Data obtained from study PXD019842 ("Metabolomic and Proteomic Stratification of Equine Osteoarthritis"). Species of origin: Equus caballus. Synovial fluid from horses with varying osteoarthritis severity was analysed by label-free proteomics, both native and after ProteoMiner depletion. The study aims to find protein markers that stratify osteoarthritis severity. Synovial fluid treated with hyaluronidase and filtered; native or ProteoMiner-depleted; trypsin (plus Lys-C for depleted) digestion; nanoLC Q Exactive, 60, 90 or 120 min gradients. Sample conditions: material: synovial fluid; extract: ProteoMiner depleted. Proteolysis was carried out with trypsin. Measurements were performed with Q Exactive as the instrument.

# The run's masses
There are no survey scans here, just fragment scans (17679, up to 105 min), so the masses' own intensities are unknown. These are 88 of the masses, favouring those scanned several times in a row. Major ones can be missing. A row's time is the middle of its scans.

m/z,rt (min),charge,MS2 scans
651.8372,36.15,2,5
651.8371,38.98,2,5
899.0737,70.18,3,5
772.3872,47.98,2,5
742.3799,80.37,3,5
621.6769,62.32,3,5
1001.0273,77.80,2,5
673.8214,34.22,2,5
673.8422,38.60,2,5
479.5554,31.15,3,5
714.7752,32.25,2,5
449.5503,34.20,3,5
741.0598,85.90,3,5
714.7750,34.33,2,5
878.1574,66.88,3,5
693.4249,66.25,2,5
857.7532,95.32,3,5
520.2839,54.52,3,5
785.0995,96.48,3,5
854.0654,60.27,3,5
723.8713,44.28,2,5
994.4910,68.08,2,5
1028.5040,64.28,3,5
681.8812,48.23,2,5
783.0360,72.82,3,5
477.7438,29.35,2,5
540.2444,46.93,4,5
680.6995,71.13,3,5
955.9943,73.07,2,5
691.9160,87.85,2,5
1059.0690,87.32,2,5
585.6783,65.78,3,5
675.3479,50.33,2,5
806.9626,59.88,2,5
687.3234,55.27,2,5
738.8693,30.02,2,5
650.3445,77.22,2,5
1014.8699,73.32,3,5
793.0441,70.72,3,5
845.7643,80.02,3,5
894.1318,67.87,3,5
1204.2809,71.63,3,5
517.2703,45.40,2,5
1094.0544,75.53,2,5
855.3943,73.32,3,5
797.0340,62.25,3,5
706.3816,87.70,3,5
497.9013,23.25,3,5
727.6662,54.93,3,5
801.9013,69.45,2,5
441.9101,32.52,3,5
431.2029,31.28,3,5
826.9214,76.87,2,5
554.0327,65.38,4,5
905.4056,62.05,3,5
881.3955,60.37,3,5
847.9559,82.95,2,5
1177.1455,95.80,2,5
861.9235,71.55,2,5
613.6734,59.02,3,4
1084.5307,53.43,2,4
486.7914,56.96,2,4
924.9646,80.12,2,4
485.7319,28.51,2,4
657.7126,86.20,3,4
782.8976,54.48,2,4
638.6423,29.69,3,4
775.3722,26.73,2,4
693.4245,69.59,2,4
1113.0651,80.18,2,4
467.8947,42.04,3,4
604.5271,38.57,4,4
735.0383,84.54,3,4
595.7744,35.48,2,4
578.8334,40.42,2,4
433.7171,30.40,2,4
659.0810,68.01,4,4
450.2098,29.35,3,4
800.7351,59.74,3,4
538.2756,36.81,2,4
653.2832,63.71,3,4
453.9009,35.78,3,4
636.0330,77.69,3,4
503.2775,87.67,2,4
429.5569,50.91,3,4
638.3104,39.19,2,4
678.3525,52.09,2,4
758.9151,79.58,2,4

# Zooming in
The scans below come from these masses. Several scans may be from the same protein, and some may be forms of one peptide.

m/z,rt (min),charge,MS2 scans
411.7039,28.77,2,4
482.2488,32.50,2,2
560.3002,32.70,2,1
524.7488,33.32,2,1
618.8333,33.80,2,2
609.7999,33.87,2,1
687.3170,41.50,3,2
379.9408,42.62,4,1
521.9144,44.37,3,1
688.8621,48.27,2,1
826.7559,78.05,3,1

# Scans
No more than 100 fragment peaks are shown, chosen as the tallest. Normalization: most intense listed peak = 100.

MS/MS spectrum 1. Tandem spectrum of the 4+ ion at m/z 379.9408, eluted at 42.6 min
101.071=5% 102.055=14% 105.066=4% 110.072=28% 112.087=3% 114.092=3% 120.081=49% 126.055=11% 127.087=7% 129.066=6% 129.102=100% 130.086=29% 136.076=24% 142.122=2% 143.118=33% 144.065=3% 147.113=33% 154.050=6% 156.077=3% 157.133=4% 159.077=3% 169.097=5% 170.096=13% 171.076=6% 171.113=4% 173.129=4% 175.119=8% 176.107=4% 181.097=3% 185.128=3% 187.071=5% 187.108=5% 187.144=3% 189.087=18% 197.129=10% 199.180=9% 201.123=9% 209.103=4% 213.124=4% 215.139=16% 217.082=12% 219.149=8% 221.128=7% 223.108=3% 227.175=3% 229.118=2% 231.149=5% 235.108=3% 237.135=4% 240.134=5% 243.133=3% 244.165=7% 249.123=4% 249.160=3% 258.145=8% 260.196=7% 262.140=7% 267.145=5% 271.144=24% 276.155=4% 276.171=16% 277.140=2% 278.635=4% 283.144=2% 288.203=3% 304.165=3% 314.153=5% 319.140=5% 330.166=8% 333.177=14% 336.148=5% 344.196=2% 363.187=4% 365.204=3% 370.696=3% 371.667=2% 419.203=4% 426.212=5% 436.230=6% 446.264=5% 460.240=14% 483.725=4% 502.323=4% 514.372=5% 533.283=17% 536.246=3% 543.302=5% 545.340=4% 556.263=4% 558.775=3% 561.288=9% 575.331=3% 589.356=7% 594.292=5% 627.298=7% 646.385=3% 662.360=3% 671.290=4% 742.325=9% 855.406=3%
Hits: {"SEIAHRFN[+0.9840]DLGEK": 0.90}
Identified fragments:
102.06	Imm-E
110.07	Imm-H
112.09	Imm-R-NH3
120.08	Imm-F
129.10	y(1)-H2O
130.09	y(1)-NH3
147.11	y(1)
189.09	a(2)
217.08	b(2)
258.15	y(2)-H2O
276.16	y(2)
330.17	b(3)
333.18	y(3)
365.20	int AHR
419.20	int RFN[+0.9840]
446.26	y(4)
536.25	b(9)^2+
556.26	int HRFN[+0.9840]
558.78	y(9)^2+
561.29	y(5)
594.29	y(10)^2+

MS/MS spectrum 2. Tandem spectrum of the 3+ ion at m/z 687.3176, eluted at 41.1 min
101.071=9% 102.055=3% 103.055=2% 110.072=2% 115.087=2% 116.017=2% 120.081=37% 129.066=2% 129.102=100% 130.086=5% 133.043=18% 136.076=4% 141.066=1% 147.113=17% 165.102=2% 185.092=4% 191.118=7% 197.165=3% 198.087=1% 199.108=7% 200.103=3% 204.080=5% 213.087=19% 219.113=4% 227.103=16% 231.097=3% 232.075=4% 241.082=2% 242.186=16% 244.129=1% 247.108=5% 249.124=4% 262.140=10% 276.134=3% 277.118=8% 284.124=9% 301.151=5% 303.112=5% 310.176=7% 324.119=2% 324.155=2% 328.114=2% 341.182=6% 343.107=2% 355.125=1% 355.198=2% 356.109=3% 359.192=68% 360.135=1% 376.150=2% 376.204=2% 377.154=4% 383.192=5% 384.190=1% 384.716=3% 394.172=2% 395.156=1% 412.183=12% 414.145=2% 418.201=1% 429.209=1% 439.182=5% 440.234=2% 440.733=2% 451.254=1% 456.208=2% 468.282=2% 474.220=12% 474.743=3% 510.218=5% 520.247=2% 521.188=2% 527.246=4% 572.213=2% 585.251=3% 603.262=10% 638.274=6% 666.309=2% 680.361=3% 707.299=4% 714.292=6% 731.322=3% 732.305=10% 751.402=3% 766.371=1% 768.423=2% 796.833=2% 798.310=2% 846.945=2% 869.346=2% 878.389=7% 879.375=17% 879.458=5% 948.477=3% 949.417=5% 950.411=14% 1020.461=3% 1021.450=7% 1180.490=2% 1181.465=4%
Hits: {"LKPEPDAQC[+57.0215]AAFQ[+0.9840]EDPDK": 0.98}
Identified fragments:
101.07	Imm-Q
102.06	Imm-E
120.08	Imm-F
129.10	y(1)-H2O
130.09	y(1)-NH3
133.04	Imm-C(cam)
147.11	y(1)
185.09	int PD-CO
191.12	int AF-CO
199.11	int PE-CO
200.10	int AQ
204.08	int C[+57.0215]A-CO
213.09	int PD
219.11	int AF
227.10	int PE
232.08	int C[+57.0215]A
242.19	b(2)
244.13	y(2)-H2O
249.12	int FQ[+0.9840]-CO
262.14	y(2)
277.12	int FQ[+0.9840]
284.12	int PDA
303.11	int C[+57.0215]AA
324.16	int PEP
328.11	int DPD
341.18	y(3)-H2O
355.20	int KPE
359.19	y(3)
360.14	int AQC[+57.0215]
376.20	b(7)^2+
412.18	int PDAQ
439.18	int PEPD
440.23	b(8)^2+
451.25	b(4)-NH3
456.21	y(4)-H2O
468.28	b(4)
474.22	y(4)
510.22	int PEPDA
520.25	b(9)^2+
521.19	int FQ[+0.9840]ED
572.21	int PDAQC[+57.0215]
585.25	y(5)-H2O
603.26	y(5)
638.27	int PEPDAQ
680.36	b(6)
714.29	y(6)-H2O
732.31	y(6)
751.40	b(7)
796.83	y(14)^2+
879.38	y(7)
879.46	b(8)
950.41	y(8)
1021.45	y(9)

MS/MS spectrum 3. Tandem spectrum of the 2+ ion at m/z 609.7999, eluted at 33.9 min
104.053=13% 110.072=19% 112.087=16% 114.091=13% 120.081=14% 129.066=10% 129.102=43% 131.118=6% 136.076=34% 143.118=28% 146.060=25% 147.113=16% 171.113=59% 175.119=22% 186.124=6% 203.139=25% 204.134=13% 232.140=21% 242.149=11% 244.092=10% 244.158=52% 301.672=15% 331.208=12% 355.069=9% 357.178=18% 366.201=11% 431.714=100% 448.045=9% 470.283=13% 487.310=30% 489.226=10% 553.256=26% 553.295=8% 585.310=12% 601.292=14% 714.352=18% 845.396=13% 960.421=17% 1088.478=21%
Hits: {"LGADMEDVRGR": 0.99}
Identified fragments:
104.05	Imm-M
112.09	Imm-R-NH3
129.07	int GA
143.12	a(2)
171.11	b(2)
175.12	y(1)
232.14	y(2)
242.15	b(3)
244.09	int GAD
301.67	y(5)^2+
357.18	b(4)
431.71	y(7)^2+
470.28	y(4)-NH3
487.31	y(4)
489.23	y(8)^2+
553.26	y(10)^2+
585.31	y(5)-NH3
714.35	y(6)-NH3
845.40	y(7)-NH3
960.42	y(8)-NH3
1088.48	y(10)-NH3

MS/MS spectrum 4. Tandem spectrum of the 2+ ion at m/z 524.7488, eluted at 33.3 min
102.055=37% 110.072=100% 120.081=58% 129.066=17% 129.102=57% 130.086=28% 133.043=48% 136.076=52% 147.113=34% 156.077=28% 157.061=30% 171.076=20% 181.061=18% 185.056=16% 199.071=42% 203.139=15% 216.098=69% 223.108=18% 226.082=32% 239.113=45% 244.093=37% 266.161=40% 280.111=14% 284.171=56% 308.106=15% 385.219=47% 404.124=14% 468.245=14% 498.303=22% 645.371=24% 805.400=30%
Hits: {"NEC[+57.0215]FLTHK": 0.99}
Identified fragments:
102.06	Imm-E
110.07	Imm-H
120.08	Imm-F
129.10	y(1)-H2O
130.09	y(1)-NH3
133.04	Imm-C(cam)
147.11	y(1)
216.10	a(2)
226.08	b(2)-H2O
239.11	int TH
244.09	b(2)
266.16	y(2)-H2O
280.11	int C[+57.0215]F-CO
284.17	y(2)
308.11	int C[+57.0215]F
385.22	y(3)
404.12	b(3)
498.30	y(4)
645.37	y(5)
805.40	y(6)

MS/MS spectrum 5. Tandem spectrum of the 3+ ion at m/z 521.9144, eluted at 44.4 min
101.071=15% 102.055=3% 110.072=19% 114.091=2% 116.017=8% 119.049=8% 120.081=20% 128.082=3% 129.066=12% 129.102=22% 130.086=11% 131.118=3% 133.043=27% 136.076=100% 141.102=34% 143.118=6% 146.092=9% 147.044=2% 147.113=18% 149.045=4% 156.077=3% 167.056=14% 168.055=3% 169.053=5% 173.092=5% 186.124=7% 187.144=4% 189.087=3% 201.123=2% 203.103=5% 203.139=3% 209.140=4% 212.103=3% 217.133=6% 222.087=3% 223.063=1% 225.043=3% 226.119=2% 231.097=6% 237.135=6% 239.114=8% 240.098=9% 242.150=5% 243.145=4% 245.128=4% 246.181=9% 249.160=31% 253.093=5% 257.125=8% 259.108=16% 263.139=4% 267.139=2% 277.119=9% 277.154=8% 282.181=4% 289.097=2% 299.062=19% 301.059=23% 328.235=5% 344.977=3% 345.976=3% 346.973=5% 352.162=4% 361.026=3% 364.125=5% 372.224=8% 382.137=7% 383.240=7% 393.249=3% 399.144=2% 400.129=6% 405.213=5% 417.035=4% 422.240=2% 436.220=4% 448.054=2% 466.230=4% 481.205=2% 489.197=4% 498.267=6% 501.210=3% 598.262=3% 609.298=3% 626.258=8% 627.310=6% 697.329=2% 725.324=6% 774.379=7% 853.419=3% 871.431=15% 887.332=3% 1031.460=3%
Hits: {"YLQQC[+57.0215]PFEDHVK": 0.99}
Identified fragments:
101.07	Imm-Q
102.06	Imm-E
110.07	Imm-H
120.08	Imm-F
129.10	y(1)-H2O
130.09	y(1)-NH3
133.04	Imm-C(cam)
136.08	Imm-Y
147.11	y(1)
246.18	y(2)
249.16	a(2)
277.15	b(2)
352.16	int DHV
364.13	int EDH-H2O
382.14	int EDH
383.24	y(3)
405.21	b(3)
436.22	y(7)^2+
481.21	int EDHV
489.20	int PFED
498.27	y(4)
609.30	y(5)-H2O
626.26	int PFEDH
627.31	y(5)
725.32	int PFEDHV
774.38	y(6)
853.42	y(7)-H2O
871.43	y(7)
1031.46	y(8)

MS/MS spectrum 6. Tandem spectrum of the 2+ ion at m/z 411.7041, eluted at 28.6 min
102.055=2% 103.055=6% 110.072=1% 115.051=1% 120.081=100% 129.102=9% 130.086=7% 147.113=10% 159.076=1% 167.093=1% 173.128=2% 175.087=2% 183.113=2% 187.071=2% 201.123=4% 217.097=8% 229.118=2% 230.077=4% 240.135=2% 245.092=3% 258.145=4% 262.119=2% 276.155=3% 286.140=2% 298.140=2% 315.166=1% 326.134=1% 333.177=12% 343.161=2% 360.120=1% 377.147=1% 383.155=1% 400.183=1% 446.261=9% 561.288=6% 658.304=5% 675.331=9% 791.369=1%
Relative to scan 1, this peptide measures about 694.34 Da lighter. Recurring here: scan 1's y(1), y(2), y(3), y(4) and y(5).
Hits: {"FNDLGEK": 0.99}
Identified fragments:
102.06	Imm-E
120.08	Imm-F
129.10	y(1)-H2O
130.09	y(1)-NH3
147.11	y(1)
159.08	int GE-CO
187.07	int GE
201.12	int DL-CO
229.12	int DL
230.08	int ND
245.09	b(2)-NH3
258.15	y(2)-H2O
262.12	b(2)
276.16	y(2)
286.14	int DLG
315.17	y(3)-H2O
333.18	y(3)
343.16	int NDL
360.12	b(3)-NH3
377.15	b(3)
400.18	int NDLG
446.26	y(4)
561.29	y(5)
658.30	y(6)-NH3
675.33	y(6)

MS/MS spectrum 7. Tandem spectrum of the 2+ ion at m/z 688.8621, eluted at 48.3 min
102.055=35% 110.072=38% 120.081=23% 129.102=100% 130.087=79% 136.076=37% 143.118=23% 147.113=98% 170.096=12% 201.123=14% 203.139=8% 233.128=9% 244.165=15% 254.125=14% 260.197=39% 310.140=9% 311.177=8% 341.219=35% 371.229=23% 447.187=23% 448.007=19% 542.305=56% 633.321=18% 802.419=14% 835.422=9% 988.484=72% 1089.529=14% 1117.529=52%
Hits: {"[+57.0215]-NRLTPYADELK": 0.30}
Identified fragments:
102.06	Imm-E
129.10	y(1)-H2O
130.09	y(1)-NH3
136.08	Imm-Y
147.11	y(1)
260.20	y(2)
311.18	b(5)-H2O^2+
371.23	y(3)-H2O
447.19	int PYAD
542.31	b(4)
802.42	b(6)
835.42	y(7)
988.48	b(8)
1089.53	a(9)
1117.53	b(9)

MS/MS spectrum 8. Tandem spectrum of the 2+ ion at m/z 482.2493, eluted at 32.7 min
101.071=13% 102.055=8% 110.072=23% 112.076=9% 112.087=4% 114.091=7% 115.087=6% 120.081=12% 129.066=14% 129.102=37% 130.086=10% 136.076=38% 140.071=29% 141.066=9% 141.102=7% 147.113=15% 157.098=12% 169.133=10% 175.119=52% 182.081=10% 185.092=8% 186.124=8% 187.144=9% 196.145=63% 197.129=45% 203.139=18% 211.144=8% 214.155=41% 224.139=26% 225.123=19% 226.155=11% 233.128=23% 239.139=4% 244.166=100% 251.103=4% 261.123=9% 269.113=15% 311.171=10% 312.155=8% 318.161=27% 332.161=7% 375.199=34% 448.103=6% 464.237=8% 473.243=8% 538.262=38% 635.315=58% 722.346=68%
Hits: {"QLSPYAER": 0.99}
Identified fragments:
101.07	a(1)
102.06	Imm-E
112.09	Imm-R-NH3
136.08	Imm-Y
157.10	int SP-CO
175.12	y(1)
185.09	int SP
214.16	a(2)
224.14	b(2)-H2O
225.12	b(2)-NH3
261.12	y(4)-NH3^2+
311.17	b(3)-H2O
312.16	b(3)-NH3
318.16	y(5)^2+
332.16	int PYA
375.20	y(3)
473.24	p-H2O^2+
538.26	y(4)
635.32	y(5)
722.35	y(6)

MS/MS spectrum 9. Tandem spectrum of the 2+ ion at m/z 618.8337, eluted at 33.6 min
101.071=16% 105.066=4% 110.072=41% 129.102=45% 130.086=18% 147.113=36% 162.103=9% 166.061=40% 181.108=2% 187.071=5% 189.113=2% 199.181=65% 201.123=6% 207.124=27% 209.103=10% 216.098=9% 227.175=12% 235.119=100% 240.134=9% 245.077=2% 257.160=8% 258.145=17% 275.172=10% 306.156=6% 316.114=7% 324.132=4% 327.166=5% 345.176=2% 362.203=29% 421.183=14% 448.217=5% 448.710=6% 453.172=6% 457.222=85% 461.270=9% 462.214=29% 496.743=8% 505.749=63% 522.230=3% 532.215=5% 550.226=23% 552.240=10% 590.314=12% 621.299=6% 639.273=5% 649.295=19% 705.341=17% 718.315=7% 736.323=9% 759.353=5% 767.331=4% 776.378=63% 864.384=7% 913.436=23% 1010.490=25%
Hits: {"LLPHADEVSQK": 0.99}
Identified fragments:
101.07	Imm-Q
110.07	Imm-H
129.10	y(1)-H2O
130.09	y(1)-NH3
147.11	y(1)
181.11	int HA-CO
187.07	int AD
199.18	a(2)
207.12	int PH-CO
209.10	int HA
216.10	int SQ
227.18	b(2)
235.12	int PH
245.08	int DE
257.16	y(2)-H2O
258.15	y(2)-NH3
275.17	y(2)
306.16	int PHA
316.11	int ADE
324.13	int HAD
345.18	y(3)-NH3
362.20	y(3)
421.18	int PHAD
448.22	y(8)-H2O^2+
448.71	y(8)-NH3^2+
453.17	int HADE
457.22	y(8)^2+
461.27	y(4)
496.74	y(9)-H2O^2+
505.75	y(9)^2+
550.23	int PHADE
590.31	y(5)
649.30	int PHADEV
705.34	y(6)
759.35	y(7)-NH3
913.44	y(8)
1010.49	y(9)

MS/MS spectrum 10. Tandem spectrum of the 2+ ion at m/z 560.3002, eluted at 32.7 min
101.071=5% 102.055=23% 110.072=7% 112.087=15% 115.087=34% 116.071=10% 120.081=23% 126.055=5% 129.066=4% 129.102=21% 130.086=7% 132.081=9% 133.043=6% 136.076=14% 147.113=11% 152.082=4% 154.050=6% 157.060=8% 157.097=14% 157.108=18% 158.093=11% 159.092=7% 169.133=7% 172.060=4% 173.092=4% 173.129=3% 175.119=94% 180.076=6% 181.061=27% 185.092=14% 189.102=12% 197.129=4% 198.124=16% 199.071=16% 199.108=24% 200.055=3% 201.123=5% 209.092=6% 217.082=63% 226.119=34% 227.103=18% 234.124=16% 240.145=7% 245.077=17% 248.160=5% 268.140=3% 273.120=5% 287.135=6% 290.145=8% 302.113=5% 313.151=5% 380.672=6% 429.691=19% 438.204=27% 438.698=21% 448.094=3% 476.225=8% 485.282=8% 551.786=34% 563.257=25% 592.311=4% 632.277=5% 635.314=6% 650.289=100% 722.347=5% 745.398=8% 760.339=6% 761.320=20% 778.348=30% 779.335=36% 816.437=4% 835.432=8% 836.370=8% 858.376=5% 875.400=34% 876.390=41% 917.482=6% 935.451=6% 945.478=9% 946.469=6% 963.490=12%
Against scan 8, the neutral mass is about 156.10 Da heavier. Recurring here: scan 8's y(1), y(5) and y(6).
Hits: {"RQLSPYAER": 0.99}
Identified fragments:
101.07	Imm-Q
102.06	Imm-E
112.09	Imm-R-NH3
136.08	Imm-Y
157.11	y(1)-H2O
158.09	y(1)-NH3
175.12	y(1)
268.14	b(2)-NH3
287.14	y(2)-NH3
485.28	b(4)
551.79	p-NH3^2+
635.31	y(5)
722.35	y(6)
745.40	b(6)
816.44	b(7)
835.43	y(7)
917.48	a(8)
945.48	b(8)
946.47	y(8)-NH3
963.49	y(8)

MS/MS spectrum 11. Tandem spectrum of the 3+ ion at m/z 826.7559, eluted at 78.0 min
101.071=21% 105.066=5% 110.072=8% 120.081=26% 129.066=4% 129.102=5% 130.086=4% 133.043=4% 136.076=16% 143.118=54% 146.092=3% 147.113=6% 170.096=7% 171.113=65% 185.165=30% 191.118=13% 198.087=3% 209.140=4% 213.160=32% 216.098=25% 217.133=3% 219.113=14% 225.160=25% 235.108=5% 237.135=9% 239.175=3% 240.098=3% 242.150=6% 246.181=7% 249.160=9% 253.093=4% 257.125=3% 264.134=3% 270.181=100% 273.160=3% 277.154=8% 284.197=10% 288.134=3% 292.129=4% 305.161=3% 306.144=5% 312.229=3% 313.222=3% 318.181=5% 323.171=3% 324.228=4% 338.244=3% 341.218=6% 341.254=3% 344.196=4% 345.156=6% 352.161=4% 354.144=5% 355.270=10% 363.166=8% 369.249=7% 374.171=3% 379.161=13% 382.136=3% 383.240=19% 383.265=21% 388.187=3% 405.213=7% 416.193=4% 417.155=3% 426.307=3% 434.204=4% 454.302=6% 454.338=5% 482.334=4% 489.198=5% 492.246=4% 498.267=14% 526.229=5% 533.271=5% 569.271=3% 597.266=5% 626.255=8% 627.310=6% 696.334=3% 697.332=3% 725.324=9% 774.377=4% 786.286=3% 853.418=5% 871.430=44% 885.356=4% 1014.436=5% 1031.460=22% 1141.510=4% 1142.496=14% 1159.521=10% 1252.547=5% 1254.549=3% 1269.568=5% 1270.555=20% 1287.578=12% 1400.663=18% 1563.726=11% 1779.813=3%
Relative to scan 5, the neutral mass is about 914.52 Da heavier. Recurring here: that scan's y(1), y(2), y(3), y(4), y(5), y(6), y(7) and y(8).
Hits: {"GLVLVAFSQYLQQC[+57.0215]PFEDHVK": 0.99}
Identified fragments:
101.07	Imm-Q
110.07	Imm-H
120.08	Imm-F
129.10	y(1)-H2O
130.09	y(1)-NH3
133.04	Imm-C(cam)
136.08	Imm-Y
143.12	a(2)
147.11	y(1)
171.11	b(2)
185.17	int LV-CO
191.12	int AF-CO
198.09	int SQ-H2O
209.14	int HV-CO
213.16	int LV
216.10	int SQ
219.11	int AF
235.11	int FS
237.14	int HV
242.15	int LQ
246.18	y(2)
249.16	int YL-CO
253.09	int DH
257.13	int QQ
264.13	int QY-CO
270.18	b(3)
277.15	int YL
284.20	int LVA
288.13	int AFS-H2O
292.13	int QY
306.14	int AFS
312.23	int VLV
318.18	int VAF
345.16	int FSQ-H2O
352.16	int DHV
355.27	a(4)
363.17	int FSQ
374.17	int PFE
379.16	int SQY
382.14	int EDH
383.24	y(3)
383.27	b(4)
405.21	int QYL
417.16	int QQC[+57.0215]
434.20	int AFSQ
454.34	a(5)
482.33	b(5)
489.20	int PFED
492.25	int SQYL
498.27	y(4)
526.23	int FSQY
533.27	int QYLQ
626.26	int PFEDH
627.31	y(5)
725.32	int PFEDHV
774.38	y(6)
853.42	y(7)-H2O
871.43	y(7)
1014.44	y(8)-NH3
1031.46	y(8)
1141.51	y(9)-H2O
1142.50	y(9)-NH3
1159.52	y(9)
1269.57	y(10)-H2O
1270.56	y(10)-NH3
1287.58	y(10)
1400.66	y(11)
1563.73	y(12)

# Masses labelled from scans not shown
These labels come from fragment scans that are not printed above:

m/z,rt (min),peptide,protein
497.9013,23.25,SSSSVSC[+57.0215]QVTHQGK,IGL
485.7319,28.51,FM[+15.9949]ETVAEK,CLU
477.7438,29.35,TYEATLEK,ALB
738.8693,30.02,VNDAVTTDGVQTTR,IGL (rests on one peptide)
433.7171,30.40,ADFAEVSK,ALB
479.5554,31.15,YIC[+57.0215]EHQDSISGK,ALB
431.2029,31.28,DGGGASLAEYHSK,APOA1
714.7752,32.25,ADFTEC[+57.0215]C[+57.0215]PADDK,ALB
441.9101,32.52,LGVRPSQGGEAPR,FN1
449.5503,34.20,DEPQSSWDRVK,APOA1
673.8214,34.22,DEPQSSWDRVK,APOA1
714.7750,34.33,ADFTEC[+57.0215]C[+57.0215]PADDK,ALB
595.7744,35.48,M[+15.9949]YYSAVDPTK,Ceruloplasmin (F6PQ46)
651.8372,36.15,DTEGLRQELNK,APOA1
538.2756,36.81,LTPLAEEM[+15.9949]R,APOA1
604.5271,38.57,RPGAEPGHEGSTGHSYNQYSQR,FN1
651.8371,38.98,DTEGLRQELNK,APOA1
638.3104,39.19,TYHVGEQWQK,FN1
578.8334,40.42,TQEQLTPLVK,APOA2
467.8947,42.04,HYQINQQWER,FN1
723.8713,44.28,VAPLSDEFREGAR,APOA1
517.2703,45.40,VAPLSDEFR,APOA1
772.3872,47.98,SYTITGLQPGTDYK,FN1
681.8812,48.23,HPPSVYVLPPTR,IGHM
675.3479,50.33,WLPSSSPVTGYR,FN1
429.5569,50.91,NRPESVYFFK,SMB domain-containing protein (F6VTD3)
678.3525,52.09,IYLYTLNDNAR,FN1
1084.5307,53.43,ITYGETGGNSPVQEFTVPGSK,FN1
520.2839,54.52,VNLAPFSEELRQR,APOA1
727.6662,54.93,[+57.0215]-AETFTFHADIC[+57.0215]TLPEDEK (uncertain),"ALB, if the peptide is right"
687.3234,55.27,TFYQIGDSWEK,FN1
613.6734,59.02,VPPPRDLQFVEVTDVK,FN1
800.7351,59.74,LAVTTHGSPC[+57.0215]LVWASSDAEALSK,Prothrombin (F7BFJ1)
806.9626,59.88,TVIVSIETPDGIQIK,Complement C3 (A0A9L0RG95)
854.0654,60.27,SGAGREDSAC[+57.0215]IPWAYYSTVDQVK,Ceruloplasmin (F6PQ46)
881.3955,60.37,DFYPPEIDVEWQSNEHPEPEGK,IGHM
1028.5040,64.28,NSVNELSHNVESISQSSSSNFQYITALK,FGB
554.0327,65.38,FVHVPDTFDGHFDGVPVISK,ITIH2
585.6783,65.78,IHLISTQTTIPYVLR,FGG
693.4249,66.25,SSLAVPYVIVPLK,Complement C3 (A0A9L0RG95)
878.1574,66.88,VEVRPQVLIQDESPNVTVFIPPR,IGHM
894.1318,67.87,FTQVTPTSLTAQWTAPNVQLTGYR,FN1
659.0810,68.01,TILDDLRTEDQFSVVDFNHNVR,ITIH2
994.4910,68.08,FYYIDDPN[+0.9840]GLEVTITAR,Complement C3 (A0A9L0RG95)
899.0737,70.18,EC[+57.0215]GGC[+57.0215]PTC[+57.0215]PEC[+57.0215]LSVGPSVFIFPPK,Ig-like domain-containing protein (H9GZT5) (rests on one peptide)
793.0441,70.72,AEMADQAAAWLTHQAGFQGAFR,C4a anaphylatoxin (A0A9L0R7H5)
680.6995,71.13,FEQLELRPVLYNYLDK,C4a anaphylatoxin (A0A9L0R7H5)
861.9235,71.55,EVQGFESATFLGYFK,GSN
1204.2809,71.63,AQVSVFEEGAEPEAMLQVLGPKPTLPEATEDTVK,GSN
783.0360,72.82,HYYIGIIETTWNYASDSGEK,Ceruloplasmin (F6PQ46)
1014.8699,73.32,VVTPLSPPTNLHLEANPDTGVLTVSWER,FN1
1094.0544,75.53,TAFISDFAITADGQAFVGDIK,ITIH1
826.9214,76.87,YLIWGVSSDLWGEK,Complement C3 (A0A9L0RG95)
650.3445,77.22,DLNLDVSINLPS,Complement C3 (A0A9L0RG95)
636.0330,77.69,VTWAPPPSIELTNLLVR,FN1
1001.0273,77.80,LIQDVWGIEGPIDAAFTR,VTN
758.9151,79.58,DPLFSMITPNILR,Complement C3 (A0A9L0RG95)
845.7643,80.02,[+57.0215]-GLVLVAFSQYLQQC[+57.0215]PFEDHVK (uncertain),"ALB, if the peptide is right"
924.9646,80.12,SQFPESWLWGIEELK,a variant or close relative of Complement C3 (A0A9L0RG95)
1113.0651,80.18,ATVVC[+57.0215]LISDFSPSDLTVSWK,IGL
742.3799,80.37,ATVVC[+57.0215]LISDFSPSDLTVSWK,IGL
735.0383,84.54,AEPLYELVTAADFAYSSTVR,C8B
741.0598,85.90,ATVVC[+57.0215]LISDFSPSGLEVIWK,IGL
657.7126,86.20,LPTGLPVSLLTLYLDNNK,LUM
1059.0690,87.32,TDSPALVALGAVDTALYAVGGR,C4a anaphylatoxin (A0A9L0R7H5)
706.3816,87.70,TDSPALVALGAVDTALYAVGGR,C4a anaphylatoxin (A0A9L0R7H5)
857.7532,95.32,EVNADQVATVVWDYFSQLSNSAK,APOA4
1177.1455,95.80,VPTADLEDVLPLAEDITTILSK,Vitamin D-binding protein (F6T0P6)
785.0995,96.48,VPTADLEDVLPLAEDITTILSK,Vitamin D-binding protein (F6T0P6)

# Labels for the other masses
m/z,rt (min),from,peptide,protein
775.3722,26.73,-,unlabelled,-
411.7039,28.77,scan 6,FNDLGEK,ALB
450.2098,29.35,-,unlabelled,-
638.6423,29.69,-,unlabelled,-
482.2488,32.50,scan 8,QLSPYAER,APOA4
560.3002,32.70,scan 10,RQLSPYAER,APOA4
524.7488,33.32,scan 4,NEC[+57.0215]FLTHK,ALB
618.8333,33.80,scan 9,LLPHADEVSQK,APOA4
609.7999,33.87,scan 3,LGADMEDVRGR,APOE
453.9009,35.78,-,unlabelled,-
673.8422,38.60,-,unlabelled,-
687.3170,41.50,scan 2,LKPEPDAQC[+57.0215]AAFQ[+0.9840]EDPDK,ALB
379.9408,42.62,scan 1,SEIAHRFN[+0.9840]DLGEK,ALB
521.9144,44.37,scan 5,YLQQC[+57.0215]PFEDHVK,ALB
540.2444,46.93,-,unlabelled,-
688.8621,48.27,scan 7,[+57.0215]-NRLTPYADELK (only a guess),"APOA4, if the peptide is right"
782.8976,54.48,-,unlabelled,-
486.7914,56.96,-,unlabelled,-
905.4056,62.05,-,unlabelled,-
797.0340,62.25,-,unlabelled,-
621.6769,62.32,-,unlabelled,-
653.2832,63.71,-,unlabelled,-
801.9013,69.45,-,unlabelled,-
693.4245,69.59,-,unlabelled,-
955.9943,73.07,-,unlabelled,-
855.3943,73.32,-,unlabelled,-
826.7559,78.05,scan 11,GLVLVAFSQYLQQC[+57.0215]PFEDHVK,ALB
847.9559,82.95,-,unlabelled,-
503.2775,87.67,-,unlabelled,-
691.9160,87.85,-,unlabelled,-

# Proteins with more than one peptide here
- Scans 1, 2, 4, 5, 6 and 11: 6 peptides of Albumin (ALB, P35747). These scans cover residues 29-41, 45-65, 123-130 and 139-156 of its 607 residues.
- Scans 8, 9 and 10: 3 peptides of Apolipoprotein A-IV (APOA4, A0A5F5PEE6). These scans cover residues 113-123 and 155-163 of its 381 residues. Scan 7 may belong here too.